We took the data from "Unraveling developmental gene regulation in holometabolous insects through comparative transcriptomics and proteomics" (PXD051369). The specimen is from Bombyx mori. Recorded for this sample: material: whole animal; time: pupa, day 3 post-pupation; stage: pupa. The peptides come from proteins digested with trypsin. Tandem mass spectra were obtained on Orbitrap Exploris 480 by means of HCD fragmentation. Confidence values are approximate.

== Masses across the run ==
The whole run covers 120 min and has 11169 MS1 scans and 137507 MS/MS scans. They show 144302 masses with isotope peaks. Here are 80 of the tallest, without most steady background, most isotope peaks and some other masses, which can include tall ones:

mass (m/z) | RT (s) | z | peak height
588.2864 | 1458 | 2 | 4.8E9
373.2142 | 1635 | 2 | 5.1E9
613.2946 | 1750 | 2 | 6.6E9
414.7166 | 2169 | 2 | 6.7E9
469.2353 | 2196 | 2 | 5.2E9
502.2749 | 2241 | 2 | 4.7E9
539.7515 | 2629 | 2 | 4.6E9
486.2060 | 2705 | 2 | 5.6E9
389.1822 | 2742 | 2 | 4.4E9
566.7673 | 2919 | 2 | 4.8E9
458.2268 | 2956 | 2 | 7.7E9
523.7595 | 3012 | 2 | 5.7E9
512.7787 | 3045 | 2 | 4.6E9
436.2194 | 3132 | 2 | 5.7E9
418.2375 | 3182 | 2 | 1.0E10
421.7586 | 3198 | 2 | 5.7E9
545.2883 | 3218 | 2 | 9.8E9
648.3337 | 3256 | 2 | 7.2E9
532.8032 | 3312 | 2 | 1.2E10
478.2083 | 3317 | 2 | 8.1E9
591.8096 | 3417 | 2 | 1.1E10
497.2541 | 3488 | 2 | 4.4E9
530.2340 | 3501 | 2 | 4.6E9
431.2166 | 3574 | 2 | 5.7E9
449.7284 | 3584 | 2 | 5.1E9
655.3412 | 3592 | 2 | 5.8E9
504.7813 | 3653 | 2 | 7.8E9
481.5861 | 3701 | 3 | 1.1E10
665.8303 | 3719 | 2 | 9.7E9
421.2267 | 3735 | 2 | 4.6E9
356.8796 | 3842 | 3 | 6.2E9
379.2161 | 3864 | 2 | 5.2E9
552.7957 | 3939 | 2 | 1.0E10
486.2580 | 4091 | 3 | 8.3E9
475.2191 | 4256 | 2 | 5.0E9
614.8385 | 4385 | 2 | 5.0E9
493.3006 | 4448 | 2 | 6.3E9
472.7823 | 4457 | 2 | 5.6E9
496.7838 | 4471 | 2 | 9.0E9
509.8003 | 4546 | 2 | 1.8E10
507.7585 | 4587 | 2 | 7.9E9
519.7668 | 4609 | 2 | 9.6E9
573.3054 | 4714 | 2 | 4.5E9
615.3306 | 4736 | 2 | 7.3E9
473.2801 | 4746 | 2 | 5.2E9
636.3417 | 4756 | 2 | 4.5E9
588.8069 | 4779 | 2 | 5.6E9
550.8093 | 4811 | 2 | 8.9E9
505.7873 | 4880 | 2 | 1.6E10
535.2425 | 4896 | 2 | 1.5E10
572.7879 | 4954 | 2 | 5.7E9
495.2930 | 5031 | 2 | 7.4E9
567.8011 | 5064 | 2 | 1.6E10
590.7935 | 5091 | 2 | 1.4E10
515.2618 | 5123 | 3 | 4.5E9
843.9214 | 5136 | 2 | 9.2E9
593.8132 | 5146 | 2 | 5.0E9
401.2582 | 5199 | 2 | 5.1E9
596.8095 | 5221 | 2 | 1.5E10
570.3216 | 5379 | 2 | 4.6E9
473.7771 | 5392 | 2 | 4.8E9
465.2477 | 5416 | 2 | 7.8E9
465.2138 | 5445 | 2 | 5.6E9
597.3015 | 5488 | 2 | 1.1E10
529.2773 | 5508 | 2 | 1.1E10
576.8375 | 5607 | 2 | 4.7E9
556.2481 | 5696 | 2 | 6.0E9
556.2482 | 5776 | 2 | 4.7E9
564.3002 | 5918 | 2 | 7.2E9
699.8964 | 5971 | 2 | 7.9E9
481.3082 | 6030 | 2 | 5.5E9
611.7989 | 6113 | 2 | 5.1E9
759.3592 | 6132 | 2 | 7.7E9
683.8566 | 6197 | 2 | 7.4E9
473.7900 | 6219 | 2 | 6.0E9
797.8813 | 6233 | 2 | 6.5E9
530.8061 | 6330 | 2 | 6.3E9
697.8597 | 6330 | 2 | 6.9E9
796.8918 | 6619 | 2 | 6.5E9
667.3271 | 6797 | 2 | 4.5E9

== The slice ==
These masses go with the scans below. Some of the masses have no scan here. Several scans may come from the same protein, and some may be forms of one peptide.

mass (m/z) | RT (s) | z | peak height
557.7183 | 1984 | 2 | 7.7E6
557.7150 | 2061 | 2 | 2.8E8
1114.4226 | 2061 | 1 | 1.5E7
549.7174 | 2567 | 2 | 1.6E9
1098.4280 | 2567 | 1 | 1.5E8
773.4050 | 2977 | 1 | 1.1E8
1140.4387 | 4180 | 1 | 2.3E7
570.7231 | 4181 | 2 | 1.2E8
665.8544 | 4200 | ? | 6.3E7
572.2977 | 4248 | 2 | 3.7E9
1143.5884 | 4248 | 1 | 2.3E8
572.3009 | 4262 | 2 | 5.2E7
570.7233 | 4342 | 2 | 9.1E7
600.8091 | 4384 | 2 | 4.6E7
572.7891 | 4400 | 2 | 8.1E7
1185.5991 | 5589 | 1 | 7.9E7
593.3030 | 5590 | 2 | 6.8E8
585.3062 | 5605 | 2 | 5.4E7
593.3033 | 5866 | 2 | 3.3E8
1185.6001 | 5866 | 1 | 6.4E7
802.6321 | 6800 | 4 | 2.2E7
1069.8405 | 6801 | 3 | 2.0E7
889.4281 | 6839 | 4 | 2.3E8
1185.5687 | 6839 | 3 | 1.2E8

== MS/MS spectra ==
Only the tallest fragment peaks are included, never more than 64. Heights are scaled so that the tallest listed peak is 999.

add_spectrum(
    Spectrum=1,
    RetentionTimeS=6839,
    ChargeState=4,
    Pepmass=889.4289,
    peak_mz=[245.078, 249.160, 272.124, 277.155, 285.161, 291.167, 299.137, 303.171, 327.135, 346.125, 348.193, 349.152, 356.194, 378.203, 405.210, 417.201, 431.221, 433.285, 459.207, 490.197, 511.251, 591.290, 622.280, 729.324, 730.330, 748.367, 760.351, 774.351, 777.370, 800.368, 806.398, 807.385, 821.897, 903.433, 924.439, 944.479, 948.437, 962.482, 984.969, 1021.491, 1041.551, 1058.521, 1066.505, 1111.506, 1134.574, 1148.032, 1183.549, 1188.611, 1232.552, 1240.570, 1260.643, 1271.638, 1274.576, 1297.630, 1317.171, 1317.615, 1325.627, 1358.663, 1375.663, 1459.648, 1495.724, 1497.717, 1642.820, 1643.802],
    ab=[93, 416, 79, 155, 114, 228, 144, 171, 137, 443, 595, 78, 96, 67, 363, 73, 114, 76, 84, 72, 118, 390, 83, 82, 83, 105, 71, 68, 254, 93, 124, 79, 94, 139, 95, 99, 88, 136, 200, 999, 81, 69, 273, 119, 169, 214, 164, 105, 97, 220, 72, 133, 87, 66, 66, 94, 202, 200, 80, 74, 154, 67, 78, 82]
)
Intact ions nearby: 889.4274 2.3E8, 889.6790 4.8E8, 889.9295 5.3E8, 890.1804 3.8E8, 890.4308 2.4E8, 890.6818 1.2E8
Assignments: y3 = 291.167, y4 = 405.210, y5 = 591.290, y6 = 777.370, y7 = 924.439, y8 = 1021.491, y8^2 = 511.251, y9 = 1134.574, y10 = 1271.638, y11 = 1358.663, y12 = 1495.724, y12^2 = 748.367, y13^2 = 821.897, y14^2 = 903.433, y15^2 = 984.969, y16^2 = 1066.505, y17^2 = 1148.032, y18^2 = 1183.549, y19^2 = 1240.570, y21^2 = 1325.627, b3 = 348.193, b7 = 806.398, b9 = 962.482, b12 = 1260.643, y6-NH3 = 760.351, b9-H2O = 944.479, internal ED = 245.078, internal YL-CO = 249.160, internal DVG = 272.124, internal YL = 277.155, internal YY-CO = 299.137, internal YY = 327.135, internal TED = 346.125, internal NAY = 349.152, internal GLNA = 356.194, internal YLT = 378.203, internal LTED = 459.207, internal YYY = 490.197
Leading candidate: IAYLTEDVGLNAYYYYFHSHLPFWWNSGK (firm)

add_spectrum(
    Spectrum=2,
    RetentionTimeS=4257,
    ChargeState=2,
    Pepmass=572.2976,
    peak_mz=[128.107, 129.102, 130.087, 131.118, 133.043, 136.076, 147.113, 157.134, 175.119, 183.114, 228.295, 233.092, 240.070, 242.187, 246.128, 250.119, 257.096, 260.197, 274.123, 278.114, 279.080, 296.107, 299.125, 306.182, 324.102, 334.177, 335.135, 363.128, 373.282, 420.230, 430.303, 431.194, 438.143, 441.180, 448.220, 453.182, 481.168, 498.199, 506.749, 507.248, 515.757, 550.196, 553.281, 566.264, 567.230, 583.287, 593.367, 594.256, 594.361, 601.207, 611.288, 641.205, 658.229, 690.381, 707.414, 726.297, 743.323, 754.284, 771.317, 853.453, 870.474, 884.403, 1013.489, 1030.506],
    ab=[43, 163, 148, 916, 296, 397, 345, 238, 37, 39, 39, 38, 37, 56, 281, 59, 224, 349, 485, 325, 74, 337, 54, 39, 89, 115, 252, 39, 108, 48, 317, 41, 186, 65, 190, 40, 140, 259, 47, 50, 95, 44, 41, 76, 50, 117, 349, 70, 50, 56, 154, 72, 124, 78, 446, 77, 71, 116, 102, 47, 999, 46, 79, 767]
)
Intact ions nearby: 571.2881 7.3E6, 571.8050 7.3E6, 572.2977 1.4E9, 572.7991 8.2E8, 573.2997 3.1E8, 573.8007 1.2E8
Assignments: y1 = 147.113, y2 = 260.197, y3 = 373.282, y4 = 430.303, y5 = 593.367, y6 = 707.414, y7 = 870.474, y8 = 1030.506, y8^2 = 515.757, b2 = 274.123, b6 = 771.317, b7 = 884.403, y1-H2O = 129.102, y1-NH3 = 130.087, y2-H2O = 242.187, y6-NH3 = 690.381, y7-NH3 = 853.453, y8-NH3^2 = 507.248, b6-NH3 = 754.284, a2 = 246.128, a6 = 743.323, internal YN-CO = 250.119, internal YN = 278.114, internal C[+57.0215]Y-CO = 296.107, internal C[+57.0215]Y = 324.102, internal YGI = 334.177, internal NYG = 335.135, internal C[+57.0215]YN = 438.143, internal YNY = 441.180, internal NYGI = 448.220, internal YNYG = 498.199, internal C[+57.0215]YNY = 601.207, immonium C(cam) = 133.043, immonium Y = 136.076
Leading candidate: IC[+57.0215]YNYGIIK (firm)

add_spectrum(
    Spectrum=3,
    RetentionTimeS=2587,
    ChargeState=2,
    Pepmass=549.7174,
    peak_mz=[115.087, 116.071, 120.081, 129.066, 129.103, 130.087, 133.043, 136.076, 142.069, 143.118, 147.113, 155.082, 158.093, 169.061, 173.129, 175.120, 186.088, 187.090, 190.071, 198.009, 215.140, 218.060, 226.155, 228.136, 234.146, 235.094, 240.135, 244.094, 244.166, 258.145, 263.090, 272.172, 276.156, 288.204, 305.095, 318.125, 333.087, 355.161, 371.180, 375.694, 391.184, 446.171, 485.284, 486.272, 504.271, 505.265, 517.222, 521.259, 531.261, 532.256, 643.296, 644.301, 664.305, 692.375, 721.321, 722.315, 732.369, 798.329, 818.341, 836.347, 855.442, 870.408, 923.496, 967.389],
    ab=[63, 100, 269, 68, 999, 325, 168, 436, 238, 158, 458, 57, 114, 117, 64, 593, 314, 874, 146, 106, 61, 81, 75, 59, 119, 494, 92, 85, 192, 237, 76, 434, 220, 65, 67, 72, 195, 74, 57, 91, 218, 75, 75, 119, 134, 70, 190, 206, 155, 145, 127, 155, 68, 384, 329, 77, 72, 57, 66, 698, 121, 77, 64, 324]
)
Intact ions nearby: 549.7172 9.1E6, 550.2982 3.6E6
Assignments: y1 = 147.113, y2 = 276.156, y3 = 391.184, y4 = 504.271, y5 = 664.305, y6 = 721.321, y7 = 836.347, y8 = 967.389, b2 = 263.090, y1-H2O = 129.103, y1-NH3 = 130.087, y2-H2O = 258.145, y7-H2O = 818.341, a2 = 235.094, internal DGC[+57.0215] = 333.087, internal DGC[+57.0215]L = 446.171, immonium C(cam) = 133.043
Leading candidate: MMDGC[+57.0215]LDEK (firm)

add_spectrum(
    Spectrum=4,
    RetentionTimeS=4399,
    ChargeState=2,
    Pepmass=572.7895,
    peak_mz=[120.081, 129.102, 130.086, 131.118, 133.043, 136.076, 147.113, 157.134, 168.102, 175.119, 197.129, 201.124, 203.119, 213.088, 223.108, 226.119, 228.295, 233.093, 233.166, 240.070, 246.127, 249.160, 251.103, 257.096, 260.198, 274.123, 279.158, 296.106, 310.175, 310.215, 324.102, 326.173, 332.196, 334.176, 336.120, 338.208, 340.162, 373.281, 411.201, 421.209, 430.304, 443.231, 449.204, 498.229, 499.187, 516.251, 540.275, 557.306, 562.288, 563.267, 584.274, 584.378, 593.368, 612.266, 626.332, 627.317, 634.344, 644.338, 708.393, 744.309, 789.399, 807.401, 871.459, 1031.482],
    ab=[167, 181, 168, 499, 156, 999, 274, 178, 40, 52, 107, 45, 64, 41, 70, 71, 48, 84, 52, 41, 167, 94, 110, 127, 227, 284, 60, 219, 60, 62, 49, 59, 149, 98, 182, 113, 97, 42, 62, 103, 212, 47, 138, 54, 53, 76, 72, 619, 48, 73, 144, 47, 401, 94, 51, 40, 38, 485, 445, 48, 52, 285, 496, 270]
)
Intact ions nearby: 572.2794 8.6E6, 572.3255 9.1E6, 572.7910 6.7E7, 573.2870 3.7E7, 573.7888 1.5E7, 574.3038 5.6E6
Relative to scan 2, the neutral mass is about 0.98 Da heavier. Recurring here: scan 2's b2, y1, y2, y3, y4 and y5. Shifted by that mass, divided by the ion's charge: scan 2's y6 to 708.393, y7 to 871.459, y8 to 1031.482, y8^2 to 516.251.
Assignments: y1 = 147.113, y2 = 260.198, y3 = 373.281, y4 = 430.304, y5 = 593.368, y6 = 708.393, y7 = 871.459, y8 = 1031.482, y8^2 = 516.251, b2 = 274.123, y1-H2O = 129.102, y1-NH3 = 130.086, a2 = 246.127, internal C[+57.0215]Y-CO = 296.106, internal C[+57.0215]Y = 324.102, internal YGI = 334.176, internal N[+0.9840]YG = 336.120, internal N[+0.9840]YGI = 449.204, internal YN[+0.9840]YG = 499.187, immonium C(cam) = 133.043, immonium Y = 136.076
Leading candidate: IC[+57.0215]YN[+0.9840]YGIIK (firm)

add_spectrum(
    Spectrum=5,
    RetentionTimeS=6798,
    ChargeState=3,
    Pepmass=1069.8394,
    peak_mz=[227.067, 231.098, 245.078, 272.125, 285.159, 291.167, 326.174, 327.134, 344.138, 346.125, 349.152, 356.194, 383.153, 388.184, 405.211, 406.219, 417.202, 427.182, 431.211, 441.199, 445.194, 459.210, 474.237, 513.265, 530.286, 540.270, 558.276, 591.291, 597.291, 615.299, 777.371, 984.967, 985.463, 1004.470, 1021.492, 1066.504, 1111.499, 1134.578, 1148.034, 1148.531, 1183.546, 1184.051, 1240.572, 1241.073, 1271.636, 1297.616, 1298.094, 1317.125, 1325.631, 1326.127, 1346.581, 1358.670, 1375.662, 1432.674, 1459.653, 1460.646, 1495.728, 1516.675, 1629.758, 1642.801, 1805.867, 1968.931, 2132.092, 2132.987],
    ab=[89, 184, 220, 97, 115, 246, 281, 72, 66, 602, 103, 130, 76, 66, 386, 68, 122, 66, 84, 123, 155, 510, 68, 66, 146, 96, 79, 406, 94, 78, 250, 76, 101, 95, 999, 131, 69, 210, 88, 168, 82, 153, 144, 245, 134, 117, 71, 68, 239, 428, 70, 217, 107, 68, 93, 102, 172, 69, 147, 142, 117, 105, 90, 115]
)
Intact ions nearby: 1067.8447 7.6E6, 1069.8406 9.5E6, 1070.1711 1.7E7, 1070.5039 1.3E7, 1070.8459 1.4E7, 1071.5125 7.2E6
Relative to scan 1, this peptide measures about 347.19 Da lighter. Recurring here: scan 1's y11, y12, y15^2, y16^2, y17^2, y18^2, y19^2 and y21^2. Moved by the same mass: that scan's b7 to 459.210 (b4 here), b9 to 615.299 (b6 here).
Assignments: y3 = 291.167, y4 = 405.211, y5 = 591.291, y6 = 777.371, y8 = 1021.492, y9 = 1134.578, y10 = 1271.636, y11 = 1358.670, y12 = 1495.728, y13 = 1642.801, y14 = 1805.867, y15 = 1968.931, y15^2 = 984.967, y16^2 = 1066.504, y17^2 = 1148.034, y18^2 = 1183.546, y19^2 = 1240.572, y21^2 = 1325.631, y23^2 = 1432.674, b4 = 459.210, b5 = 558.276, b6 = 615.299, y4-NH3 = 388.184, y8-NH3 = 1004.470, b3-H2O = 326.174, b4-H2O = 441.199, b5-H2O = 540.270, b6-H2O = 597.291, a5 = 530.286, internal ED-H2O = 227.067, internal TE = 231.098, internal ED = 245.078, internal DVG = 272.125, internal GLN = 285.159, internal YY = 327.134, internal TED = 346.125, internal NAY = 349.152, internal GLNA = 356.194, internal PFW = 431.211, internal TEDV = 445.194, y15^2 isotope = 985.463, y17^2 isotope = 1148.531, y18^2 isotope = 1184.051, y19^2 isotope = 1241.073, y21^2 isotope = 1326.127
Leading candidate: LTEDVGLNAYYYYFHSHLPFWWNSGK (firm)

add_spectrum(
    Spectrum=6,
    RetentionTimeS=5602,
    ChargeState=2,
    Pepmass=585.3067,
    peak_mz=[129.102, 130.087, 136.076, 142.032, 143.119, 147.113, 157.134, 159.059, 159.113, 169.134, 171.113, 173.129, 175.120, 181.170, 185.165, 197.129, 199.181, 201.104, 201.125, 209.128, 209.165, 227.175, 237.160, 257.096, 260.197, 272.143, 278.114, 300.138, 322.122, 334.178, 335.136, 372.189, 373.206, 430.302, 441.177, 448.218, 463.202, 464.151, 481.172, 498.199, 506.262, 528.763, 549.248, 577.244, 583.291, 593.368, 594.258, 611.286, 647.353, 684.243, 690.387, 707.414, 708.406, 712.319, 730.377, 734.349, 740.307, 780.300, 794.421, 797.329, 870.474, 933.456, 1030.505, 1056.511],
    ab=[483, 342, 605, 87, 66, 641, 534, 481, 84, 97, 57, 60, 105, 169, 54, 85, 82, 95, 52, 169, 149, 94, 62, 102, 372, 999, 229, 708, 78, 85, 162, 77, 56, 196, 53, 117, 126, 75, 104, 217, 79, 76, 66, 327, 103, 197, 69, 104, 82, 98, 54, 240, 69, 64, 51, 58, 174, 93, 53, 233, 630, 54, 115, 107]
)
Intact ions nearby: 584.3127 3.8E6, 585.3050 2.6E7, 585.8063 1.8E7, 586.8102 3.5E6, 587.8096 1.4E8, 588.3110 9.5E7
Relative to scan 2, this peptide measures about 26.02 Da heavier. Shared peaks include scan 2's y1, y2, y4, y5, y6, y7 and y8. Shifted by that mass: scan 2's b2 to 300.138, b6 to 797.329.
Assignments: y1 = 147.113, y2 = 260.197, y4 = 430.302, y5 = 593.368, y6 = 707.414, y7 = 870.474, y8 = 1030.505, b2 = 300.138, b3 = 463.202, b4 = 577.244, b5 = 740.307, b6 = 797.329, y1-H2O = 129.102, y1-NH3 = 130.087, y6-NH3 = 690.387, b6-NH3 = 780.300, a2 = 272.143, a4 = 549.248, a5 = 712.319, internal GI-CO = 143.119, internal GI = 171.113, internal II-CO = 199.181, internal II = 227.175, internal YN = 278.114, internal YGI = 334.178, internal NYG = 335.136, internal YNY = 441.177, internal NYGI = 448.218, internal YNYG = 498.199, immonium Y = 136.076
Leading candidate: [+26.0157]-IC[+57.0215]YNYGIIK (good)

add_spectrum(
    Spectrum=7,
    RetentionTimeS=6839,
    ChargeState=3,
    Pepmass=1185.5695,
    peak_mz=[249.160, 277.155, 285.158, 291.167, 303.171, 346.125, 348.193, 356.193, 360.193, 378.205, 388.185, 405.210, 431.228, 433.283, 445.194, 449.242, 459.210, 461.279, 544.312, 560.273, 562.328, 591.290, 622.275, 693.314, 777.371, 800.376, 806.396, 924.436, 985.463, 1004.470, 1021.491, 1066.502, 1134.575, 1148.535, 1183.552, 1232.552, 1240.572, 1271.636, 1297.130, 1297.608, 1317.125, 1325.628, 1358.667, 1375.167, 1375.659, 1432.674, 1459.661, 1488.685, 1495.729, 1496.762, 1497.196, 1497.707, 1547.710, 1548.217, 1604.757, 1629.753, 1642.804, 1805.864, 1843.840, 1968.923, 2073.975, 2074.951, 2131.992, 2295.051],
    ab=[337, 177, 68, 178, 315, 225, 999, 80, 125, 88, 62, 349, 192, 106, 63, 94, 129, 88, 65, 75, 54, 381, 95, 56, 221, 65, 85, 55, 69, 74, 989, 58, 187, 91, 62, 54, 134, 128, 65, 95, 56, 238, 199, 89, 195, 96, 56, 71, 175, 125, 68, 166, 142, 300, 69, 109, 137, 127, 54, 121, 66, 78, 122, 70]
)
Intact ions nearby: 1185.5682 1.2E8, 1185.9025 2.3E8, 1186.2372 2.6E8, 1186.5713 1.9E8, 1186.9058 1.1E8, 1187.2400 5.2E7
The same neutral mass as scan 1, at another charge and at about the same time. Recurring here: that scan's y9, y10, y11, y12, y16^2, y18^2, y19^2 and y21^2.
Assignments: y3 = 291.167, y4 = 405.210, y5 = 591.290, y6 = 777.371, y7 = 924.436, y8 = 1021.491, y9 = 1134.575, y10 = 1271.636, y11 = 1358.667, y12 = 1495.729, y13 = 1642.804, y14 = 1805.864, y15 = 1968.923, y16 = 2131.992, y16^2 = 1066.502, y17 = 2295.051, y18^2 = 1183.552, y19^2 = 1240.572, y21^2 = 1325.628, y22^2 = 1375.167, y23^2 = 1432.674, y24^2 = 1497.196, y25^2 = 1547.710, b3 = 348.193, b4 = 461.279, b5 = 562.328, b7 = 806.396, y4-NH3 = 388.185, y8-NH3 = 1004.470, y24-NH3^2 = 1488.685, b5-H2O = 544.312, a4 = 433.283, internal YL-CO = 249.160, internal YL = 277.155, internal GLN = 285.158, internal TED = 346.125, internal GLNA = 356.193, internal YLT-H2O = 360.193, internal YLT = 378.205, internal TEDV = 445.194, internal AYLT = 449.242, internal LTED = 459.210, y22^2 isotope = 1375.659, y24^2 isotope = 1497.707, y25^2 isotope = 1548.217
Leading candidate: IAYLTEDVGLNAYYYYFHSHLPFWWNSGK (firm)

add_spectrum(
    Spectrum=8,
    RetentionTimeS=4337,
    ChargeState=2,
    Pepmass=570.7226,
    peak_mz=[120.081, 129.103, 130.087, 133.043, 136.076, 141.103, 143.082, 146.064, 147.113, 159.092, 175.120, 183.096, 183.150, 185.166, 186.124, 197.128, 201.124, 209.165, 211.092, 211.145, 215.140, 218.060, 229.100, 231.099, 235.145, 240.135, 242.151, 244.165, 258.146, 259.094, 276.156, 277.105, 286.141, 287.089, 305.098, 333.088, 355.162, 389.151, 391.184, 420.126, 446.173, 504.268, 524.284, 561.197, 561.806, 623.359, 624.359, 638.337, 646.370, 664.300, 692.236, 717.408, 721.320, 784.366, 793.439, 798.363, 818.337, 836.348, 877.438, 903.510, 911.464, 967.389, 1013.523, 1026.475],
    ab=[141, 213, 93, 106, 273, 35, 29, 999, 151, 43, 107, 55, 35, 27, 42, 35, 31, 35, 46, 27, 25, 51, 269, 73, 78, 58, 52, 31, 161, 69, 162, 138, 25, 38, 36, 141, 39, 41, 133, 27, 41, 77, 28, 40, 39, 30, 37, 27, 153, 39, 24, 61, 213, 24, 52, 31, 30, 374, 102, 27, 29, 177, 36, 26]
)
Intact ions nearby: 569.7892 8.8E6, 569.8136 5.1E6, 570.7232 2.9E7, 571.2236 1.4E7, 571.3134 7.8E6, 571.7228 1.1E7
Against scan 3, the neutral mass is about 42.01 Da heavier. Shared peaks include that scan's y1, y2, y3, y4, y5, y6, y7 and y8. Moved by the same mass: scan 3's b2 to 305.098.
Assignments: y1 = 147.113, y2 = 276.156, y3 = 391.184, y4 = 504.268, y5 = 664.300, y6 = 721.320, y7 = 836.348, y8 = 967.389, b2 = 305.098, b3 = 420.126, y1-H2O = 129.103, y1-NH3 = 130.087, y2-H2O = 258.146, y7-H2O = 818.337, b2-H2O = 287.089, a1 = 146.064, a2 = 277.105, internal GC[+57.0215] = 218.060, internal DGC[+57.0215] = 333.088, internal C[+57.0215]LD = 389.151, internal DGC[+57.0215]L = 446.173, immonium C(cam) = 133.043
Leading candidate: [+42.0106]-MMDGC[+57.0215]LDEK (fair)

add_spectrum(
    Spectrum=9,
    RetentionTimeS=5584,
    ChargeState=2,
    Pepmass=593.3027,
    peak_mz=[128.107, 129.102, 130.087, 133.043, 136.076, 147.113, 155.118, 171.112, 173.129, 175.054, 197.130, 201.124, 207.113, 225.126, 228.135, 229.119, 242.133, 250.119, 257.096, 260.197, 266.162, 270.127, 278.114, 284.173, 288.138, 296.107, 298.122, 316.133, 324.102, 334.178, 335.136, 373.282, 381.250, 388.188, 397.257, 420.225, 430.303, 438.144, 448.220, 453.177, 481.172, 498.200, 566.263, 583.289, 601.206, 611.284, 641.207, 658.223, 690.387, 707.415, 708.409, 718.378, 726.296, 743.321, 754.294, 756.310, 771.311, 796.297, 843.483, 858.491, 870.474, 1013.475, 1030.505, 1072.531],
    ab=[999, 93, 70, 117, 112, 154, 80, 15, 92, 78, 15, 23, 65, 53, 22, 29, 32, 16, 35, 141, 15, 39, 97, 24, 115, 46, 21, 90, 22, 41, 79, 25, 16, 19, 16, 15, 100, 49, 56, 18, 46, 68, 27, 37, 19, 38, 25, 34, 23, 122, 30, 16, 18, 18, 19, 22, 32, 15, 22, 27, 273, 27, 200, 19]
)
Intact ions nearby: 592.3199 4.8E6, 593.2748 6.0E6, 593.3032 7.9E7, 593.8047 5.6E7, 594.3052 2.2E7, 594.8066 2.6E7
Relative to scan 2, this peptide measures about 42.01 Da heavier. Recurring here: scan 2's y1, y2, y3, y4, y6, y7 and y8. Shifted by that mass: that scan's b2 to 316.133.
Assignments: y1 = 147.113, y2 = 260.197, y3 = 373.282, y4 = 430.303, y6 = 707.415, y7 = 870.474, y8 = 1030.505, b2 = 316.133, b5 = 756.310, y1-H2O = 129.102, y1-NH3 = 130.087, y6-NH3 = 690.387, y8-NH3 = 1013.475, b2-H2O = 298.122, b6-NH3 = 796.297, a1 = 128.107, a2 = 288.138, internal GI = 171.112, internal YN-CO = 250.119, internal YN = 278.114, internal C[+57.0215]Y-CO = 296.107, internal C[+57.0215]Y = 324.102, internal YGI = 334.178, internal NYG = 335.136, internal C[+57.0215]YN = 438.144, internal NYGI = 448.220, internal YNYG = 498.200, internal C[+57.0215]YNY = 601.206, immonium C(cam) = 133.043, immonium Y = 136.076
Leading candidate: [+42.0106]-IC[+57.0215]YNYGIIK (good)

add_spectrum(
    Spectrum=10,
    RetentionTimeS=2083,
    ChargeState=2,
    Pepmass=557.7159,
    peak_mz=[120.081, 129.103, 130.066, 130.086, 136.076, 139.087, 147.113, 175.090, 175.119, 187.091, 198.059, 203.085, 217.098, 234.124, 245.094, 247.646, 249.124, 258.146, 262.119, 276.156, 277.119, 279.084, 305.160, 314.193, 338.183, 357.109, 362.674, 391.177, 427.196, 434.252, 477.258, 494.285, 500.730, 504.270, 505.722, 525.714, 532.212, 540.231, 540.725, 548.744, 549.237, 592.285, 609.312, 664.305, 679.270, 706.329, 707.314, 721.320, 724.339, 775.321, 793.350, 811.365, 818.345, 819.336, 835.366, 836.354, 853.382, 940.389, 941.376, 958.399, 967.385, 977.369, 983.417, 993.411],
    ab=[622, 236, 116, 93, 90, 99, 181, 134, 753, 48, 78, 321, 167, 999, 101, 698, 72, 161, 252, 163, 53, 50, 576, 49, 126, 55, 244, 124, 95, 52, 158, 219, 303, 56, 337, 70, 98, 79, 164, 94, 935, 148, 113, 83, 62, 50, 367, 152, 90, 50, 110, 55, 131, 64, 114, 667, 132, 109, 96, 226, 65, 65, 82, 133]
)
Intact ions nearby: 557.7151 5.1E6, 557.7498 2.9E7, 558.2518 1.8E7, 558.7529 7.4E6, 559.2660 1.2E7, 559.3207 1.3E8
Against scan 3, the neutral mass is about 16.00 Da heavier. Recurring here: scan 3's y1, y2, y3, y4, y5, y6, y7 and y8. Shifted by that mass: that scan's b2 to 279.084.
Assignments: y1 = 147.113, y2 = 276.156, y3 = 391.177, y4 = 504.270, y5 = 664.305, y6 = 721.320, y7 = 836.354, y8 = 967.385, b2 = 279.084, y1-H2O = 129.103, y1-NH3 = 130.086, y2-H2O = 258.146, y7-H2O = 818.345, p-CH4SO^2 = 525.714
Leading candidate: M[+15.9949]MDGC[+57.0215]LDEK (good); MM[+15.9949]DGC[+57.0215]LDEK (speculative)
The fragments leave the site open.

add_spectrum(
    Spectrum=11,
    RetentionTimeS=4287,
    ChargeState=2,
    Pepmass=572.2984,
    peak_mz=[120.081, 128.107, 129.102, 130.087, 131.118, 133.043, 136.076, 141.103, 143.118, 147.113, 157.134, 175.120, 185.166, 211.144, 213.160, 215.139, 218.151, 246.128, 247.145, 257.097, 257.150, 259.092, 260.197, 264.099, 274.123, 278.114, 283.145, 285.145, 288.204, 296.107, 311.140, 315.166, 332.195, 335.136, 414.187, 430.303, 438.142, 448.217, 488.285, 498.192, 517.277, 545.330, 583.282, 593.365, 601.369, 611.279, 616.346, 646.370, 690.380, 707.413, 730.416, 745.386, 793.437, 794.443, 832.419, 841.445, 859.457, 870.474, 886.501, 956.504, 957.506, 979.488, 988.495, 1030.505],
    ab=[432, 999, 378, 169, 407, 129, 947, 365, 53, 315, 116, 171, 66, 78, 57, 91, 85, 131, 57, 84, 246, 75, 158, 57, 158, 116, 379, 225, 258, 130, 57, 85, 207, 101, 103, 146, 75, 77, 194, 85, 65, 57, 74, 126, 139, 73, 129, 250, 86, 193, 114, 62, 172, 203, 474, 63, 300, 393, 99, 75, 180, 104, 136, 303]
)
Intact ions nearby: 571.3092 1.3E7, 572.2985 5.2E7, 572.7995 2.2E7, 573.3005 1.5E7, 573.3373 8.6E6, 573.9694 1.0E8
Same precursor as scan 2. The peaks in common include that scan's b2, y1, y2, y4, y5, y6, y7 and y8.
Assignments: y1 = 147.113, y2 = 260.197, y4 = 430.303, y5 = 593.365, y6 = 707.413, y7 = 870.474, y8 = 1030.505, b2 = 274.123, y1-H2O = 129.102, y1-NH3 = 130.087, y6-NH3 = 690.380, a2 = 246.128, internal NYG = 335.136, internal C[+57.0215]YN = 438.142, internal NYGI = 448.217, immonium C(cam) = 133.043, immonium Y = 136.076
Leading candidate: IC[+57.0215]YNYGIIK (firm)

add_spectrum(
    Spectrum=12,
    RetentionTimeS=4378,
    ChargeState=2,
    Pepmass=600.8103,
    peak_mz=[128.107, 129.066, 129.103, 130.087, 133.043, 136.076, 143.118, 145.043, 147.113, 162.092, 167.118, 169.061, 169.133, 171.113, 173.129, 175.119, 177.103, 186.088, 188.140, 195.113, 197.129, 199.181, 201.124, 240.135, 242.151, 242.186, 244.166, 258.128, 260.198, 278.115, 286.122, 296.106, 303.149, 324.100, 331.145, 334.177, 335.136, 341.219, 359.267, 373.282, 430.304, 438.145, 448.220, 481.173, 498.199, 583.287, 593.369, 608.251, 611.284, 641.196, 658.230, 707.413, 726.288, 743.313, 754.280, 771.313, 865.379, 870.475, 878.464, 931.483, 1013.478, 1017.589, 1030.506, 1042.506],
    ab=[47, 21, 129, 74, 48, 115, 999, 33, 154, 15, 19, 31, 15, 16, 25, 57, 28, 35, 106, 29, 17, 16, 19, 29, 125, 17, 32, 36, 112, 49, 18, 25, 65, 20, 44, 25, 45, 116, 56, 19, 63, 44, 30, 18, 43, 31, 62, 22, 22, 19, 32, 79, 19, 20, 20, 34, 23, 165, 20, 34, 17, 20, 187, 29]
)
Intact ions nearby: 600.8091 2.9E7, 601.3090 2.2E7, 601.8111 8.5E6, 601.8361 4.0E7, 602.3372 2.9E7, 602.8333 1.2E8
Relative to scan 11, the neutral mass is about 57.02 Da heavier. The peaks in common include that scan's y1, y2, y4, y5, y6, y7 and y8. Shifted by that mass: scan 11's b2 to 331.145.
Assignments: y1 = 147.113, y2 = 260.198, y3 = 373.282, y4 = 430.304, y5 = 593.369, y6 = 707.413, y7 = 870.475, y8 = 1030.506, b1 = 171.113, b2 = 331.145, b4 = 608.251, b5 = 771.313, y1-H2O = 129.103, y1-NH3 = 130.087, y2-H2O = 242.186, y8-NH3 = 1013.478, a1 = 143.118, a2 = 303.149, internal YN = 278.115, internal C[+57.0215]Y-CO = 296.106, internal C[+57.0215]Y = 324.100, internal YGI = 334.177, internal NYG = 335.136, internal C[+57.0215]YN = 438.145, internal NYGI = 448.220, internal YNYG = 498.199, immonium C(cam) = 133.043, immonium Y = 136.076
Leading candidate: [+57.0215]-IC[+57.0215]YNYGIIK (good)

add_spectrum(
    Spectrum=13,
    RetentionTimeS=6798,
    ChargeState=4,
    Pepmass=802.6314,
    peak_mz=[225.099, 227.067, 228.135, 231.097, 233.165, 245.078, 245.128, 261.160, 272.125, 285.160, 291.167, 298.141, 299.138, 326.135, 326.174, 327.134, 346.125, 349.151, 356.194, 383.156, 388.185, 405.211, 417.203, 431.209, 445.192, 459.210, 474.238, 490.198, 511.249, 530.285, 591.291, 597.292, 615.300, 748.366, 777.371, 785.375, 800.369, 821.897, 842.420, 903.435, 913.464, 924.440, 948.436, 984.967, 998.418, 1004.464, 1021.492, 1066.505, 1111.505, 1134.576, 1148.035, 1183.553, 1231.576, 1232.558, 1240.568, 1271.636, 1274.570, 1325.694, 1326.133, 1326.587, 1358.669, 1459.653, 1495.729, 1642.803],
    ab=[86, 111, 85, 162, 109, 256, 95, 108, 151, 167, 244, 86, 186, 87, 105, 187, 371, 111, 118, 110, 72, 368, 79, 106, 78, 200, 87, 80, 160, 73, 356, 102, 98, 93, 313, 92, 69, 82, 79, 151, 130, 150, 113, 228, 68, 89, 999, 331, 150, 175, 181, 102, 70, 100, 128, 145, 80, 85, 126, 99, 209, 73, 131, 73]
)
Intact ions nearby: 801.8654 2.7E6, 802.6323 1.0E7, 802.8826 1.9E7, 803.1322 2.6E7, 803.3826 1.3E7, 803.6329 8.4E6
Same neutral mass as scan 5, in a different charge state and at about the same time. Recurring here: that scan's y11, y12, y13, y15^2, y16^2, y17^2, y18^2 and y19^2.
Assignments: y3 = 291.167, y4 = 405.211, y5 = 591.291, y6 = 777.371, y7 = 924.440, y8 = 1021.492, y8^2 = 511.249, y9 = 1134.576, y10 = 1271.636, y11 = 1358.669, y12 = 1495.729, y12^2 = 748.366, y13 = 1642.803, y13^2 = 821.897, y14^2 = 903.435, y15^2 = 984.967, y16^2 = 1066.505, y17^2 = 1148.035, y18^2 = 1183.553, y19^2 = 1240.568, b4 = 459.210, b6 = 615.300, b8 = 842.420, b9 = 913.464, y4-NH3 = 388.185, y8-NH3 = 1004.464, b3-H2O = 326.174, b6-H2O = 597.292, internal HS = 225.099, internal ED-H2O = 227.067, internal LN = 228.135, internal TE = 231.097, internal ED = 245.078, internal PF = 245.128, internal DVG = 272.125, internal YY-CO = 299.138, internal YY = 327.134, internal TED = 346.125, internal NAY = 349.151, internal GLNA = 356.194, internal PFW = 431.209, internal TEDV = 445.192, internal YYY = 490.198
Leading candidate: LTEDVGLNAYYYYFHSHLPFWWNSGK (firm)

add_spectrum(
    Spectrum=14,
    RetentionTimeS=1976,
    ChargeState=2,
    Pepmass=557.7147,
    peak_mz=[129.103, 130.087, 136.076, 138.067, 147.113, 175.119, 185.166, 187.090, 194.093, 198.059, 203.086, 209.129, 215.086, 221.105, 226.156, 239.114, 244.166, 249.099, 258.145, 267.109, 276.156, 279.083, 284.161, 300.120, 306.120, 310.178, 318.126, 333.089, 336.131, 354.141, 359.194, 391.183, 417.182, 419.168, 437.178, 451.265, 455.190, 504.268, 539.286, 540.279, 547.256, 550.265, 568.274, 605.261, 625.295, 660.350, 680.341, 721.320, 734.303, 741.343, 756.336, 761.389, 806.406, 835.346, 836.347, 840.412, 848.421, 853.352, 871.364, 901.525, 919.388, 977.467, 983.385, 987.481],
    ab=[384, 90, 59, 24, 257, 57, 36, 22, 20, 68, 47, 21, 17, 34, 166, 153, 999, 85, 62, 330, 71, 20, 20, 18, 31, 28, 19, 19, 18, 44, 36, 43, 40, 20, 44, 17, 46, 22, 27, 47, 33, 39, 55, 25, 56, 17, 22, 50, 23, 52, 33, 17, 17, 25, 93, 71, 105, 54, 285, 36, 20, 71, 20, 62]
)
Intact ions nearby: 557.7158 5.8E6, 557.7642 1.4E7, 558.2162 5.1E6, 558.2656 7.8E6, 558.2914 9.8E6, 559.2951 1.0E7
The same precursor as scan 10, but 2 min earlier. A modification may sit on another residue here, which would move the fragments between the two sites. Shared peaks include scan 10's b2, y1, y2, y3, y4, y6 and y7.
Assignments: y1 = 147.113, y2 = 276.156, y3 = 391.183, y4 = 504.268, y6 = 721.320, y7 = 836.347, y8 = 983.385, b2 = 279.083, y1-H2O = 129.103, y1-NH3 = 130.087, y2-H2O = 258.145, y8-CH4SO = 919.388, b2-CH4SO = 215.086
Leading candidate: MM[+15.9949]DGC[+57.0215]LDEK (fair); M[+15.9949]MDGC[+57.0215]LDEK (speculative)
The fragments leave the site open.
Likely interfering peptide: HESTLGMDPK/2 at m/z 557.76, with y2 = 244.166, b2 = 267.109, b3 = 354.141, y3 = 359.194, b4 = 455.190, y5 = 547.256, b5 = 568.274, b6 = 625.295, b7 = 756.336, y7 = 761.389, y8 = 848.421, b8 = 871.364, y9 = 977.467

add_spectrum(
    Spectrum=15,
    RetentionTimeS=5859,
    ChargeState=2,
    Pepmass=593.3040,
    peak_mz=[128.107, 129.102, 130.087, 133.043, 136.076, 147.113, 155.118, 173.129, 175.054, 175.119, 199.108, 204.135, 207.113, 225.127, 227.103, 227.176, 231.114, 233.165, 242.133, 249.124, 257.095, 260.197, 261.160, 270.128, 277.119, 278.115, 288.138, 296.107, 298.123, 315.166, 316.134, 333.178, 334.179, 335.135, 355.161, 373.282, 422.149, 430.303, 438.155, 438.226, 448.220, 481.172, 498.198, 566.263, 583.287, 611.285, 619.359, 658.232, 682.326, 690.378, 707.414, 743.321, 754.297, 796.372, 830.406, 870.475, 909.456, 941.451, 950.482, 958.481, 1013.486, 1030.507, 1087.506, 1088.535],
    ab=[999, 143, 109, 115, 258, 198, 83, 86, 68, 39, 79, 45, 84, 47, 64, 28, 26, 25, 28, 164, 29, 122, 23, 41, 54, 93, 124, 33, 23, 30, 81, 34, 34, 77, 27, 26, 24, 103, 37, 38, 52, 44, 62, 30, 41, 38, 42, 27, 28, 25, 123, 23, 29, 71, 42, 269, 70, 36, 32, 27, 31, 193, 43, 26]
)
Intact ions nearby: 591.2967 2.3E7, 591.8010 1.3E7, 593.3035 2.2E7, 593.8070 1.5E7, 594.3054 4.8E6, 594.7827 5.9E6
The same precursor as scan 9, but 5 min later. The peaks in common include scan 9's b2, y1, y2, y3, y4, y6, y7 and y8.
Assignments: y1 = 147.113, y2 = 260.197, y3 = 373.282, y4 = 430.303, y6 = 707.414, y7 = 870.475, y8 = 1030.507, b2 = 316.134, y1-H2O = 129.102, y1-NH3 = 130.087, y6-NH3 = 690.378, y8-NH3 = 1013.486, b2-H2O = 298.123, a1 = 128.107, a2 = 288.138, internal II = 227.176, internal YN = 278.115, internal YGI = 334.179, internal NYG = 335.135, internal NYGI = 448.220, internal YNYG = 498.198, immonium C(cam) = 133.043, immonium Y = 136.076
Leading candidate: [+42.0106]-IC[+57.0215]YNYGIIK (good)

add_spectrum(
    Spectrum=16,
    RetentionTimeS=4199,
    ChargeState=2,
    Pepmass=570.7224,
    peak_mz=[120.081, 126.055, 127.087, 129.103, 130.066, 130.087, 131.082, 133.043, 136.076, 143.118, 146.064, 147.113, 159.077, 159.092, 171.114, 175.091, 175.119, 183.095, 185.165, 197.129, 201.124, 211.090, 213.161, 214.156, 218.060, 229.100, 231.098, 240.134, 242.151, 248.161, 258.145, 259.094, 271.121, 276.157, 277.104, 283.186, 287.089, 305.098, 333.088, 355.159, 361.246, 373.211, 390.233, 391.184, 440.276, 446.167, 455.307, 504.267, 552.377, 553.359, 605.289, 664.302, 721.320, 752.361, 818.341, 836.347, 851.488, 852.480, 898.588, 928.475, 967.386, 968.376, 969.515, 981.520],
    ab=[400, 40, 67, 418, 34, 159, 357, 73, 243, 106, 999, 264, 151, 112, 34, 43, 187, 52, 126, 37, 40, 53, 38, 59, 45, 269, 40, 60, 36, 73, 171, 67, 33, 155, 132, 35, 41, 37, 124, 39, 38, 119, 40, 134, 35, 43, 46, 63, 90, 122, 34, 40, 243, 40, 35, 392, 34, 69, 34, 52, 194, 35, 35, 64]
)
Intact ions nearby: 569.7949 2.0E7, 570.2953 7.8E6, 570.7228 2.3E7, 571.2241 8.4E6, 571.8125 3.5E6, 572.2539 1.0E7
Relative to scan 3, the neutral mass is about 42.01 Da heavier. The peaks in common include scan 3's y1, y2, y3, y4, y5, y6, y7 and y8. Moved by the same mass: scan 3's b2 to 305.098.
Assignments: y1 = 147.113, y2 = 276.157, y3 = 391.184, y4 = 504.267, y5 = 664.302, y6 = 721.320, y7 = 836.347, y8 = 967.386, b2 = 305.098, y1-H2O = 129.103, y1-NH3 = 130.087, y2-H2O = 258.145, y7-H2O = 818.341, b2-H2O = 287.089, a1 = 146.064, a2 = 277.104, internal GC[+57.0215] = 218.060, internal DGC[+57.0215] = 333.088, immonium C(cam) = 133.043
Leading candidate: [+42.0106]-MMDGC[+57.0215]LDEK (good)

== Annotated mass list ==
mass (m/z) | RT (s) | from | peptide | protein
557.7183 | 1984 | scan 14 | MM[+15.9949]DGC[+57.0215]LDEK (site uncertain) | Arylphorin (G9I6Y1)
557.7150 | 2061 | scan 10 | M[+15.9949]MDGC[+57.0215]LDEK (site uncertain) | Arylphorin (G9I6Y1)
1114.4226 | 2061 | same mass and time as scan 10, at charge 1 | M[+15.9949]MDGC[+57.0215]LDEK (site uncertain) | Arylphorin (G9I6Y1)
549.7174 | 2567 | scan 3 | MMDGC[+57.0215]LDEK | Arylphorin (G9I6Y1)
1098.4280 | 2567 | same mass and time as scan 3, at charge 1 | MMDGC[+57.0215]LDEK | Arylphorin (G9I6Y1)
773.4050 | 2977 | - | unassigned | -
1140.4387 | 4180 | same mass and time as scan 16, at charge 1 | [+42.0106]-MMDGC[+57.0215]LDEK | Arylphorin (G9I6Y1)
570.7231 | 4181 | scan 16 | [+42.0106]-MMDGC[+57.0215]LDEK | Arylphorin (G9I6Y1)
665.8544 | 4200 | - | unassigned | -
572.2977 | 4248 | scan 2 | IC[+57.0215]YNYGIIK | Arylphorin (G9I6Y1)
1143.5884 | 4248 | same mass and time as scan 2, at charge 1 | IC[+57.0215]YNYGIIK | Arylphorin (G9I6Y1)
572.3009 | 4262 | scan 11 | IC[+57.0215]YNYGIIK | Arylphorin (G9I6Y1)
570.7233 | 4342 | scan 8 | [+42.0106]-MMDGC[+57.0215]LDEK (uncertain) | Arylphorin (G9I6Y1), if the peptide is right
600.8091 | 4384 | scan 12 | [+57.0215]-IC[+57.0215]YNYGIIK | Arylphorin (G9I6Y1)
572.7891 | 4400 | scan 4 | IC[+57.0215]YN[+0.9840]YGIIK | Arylphorin (G9I6Y1)
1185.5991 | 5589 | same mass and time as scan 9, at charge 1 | [+42.0106]-IC[+57.0215]YNYGIIK | Arylphorin (G9I6Y1)
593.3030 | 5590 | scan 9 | [+42.0106]-IC[+57.0215]YNYGIIK | Arylphorin (G9I6Y1)
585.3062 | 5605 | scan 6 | [+26.0157]-IC[+57.0215]YNYGIIK | Arylphorin (G9I6Y1)
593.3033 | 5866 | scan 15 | [+42.0106]-IC[+57.0215]YNYGIIK | Arylphorin (G9I6Y1)
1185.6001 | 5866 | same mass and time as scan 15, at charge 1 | [+42.0106]-IC[+57.0215]YNYGIIK | Arylphorin (G9I6Y1)
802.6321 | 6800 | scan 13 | LTEDVGLNAYYYYFHSHLPFWWNSGK | Arylphorin (G9I6Y1)
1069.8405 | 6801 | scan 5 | LTEDVGLNAYYYYFHSHLPFWWNSGK | Arylphorin (G9I6Y1)
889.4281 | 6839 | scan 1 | IAYLTEDVGLNAYYYYFHSHLPFWWNSGK | Arylphorin (G9I6Y1)
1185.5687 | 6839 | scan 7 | IAYLTEDVGLNAYYYYFHSHLPFWWNSGK | Arylphorin (G9I6Y1)

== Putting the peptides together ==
- Scans 1, 2, 3, 4, 5, 6, 7, 9, 10, 11, 12, 13, 14, 15 and 16: 4 peptides of Arylphorin (100862800, G9I6Y1). These scans cover residues 181-198 and 222-250 of its 696 residues. Scan 8 may belong here too.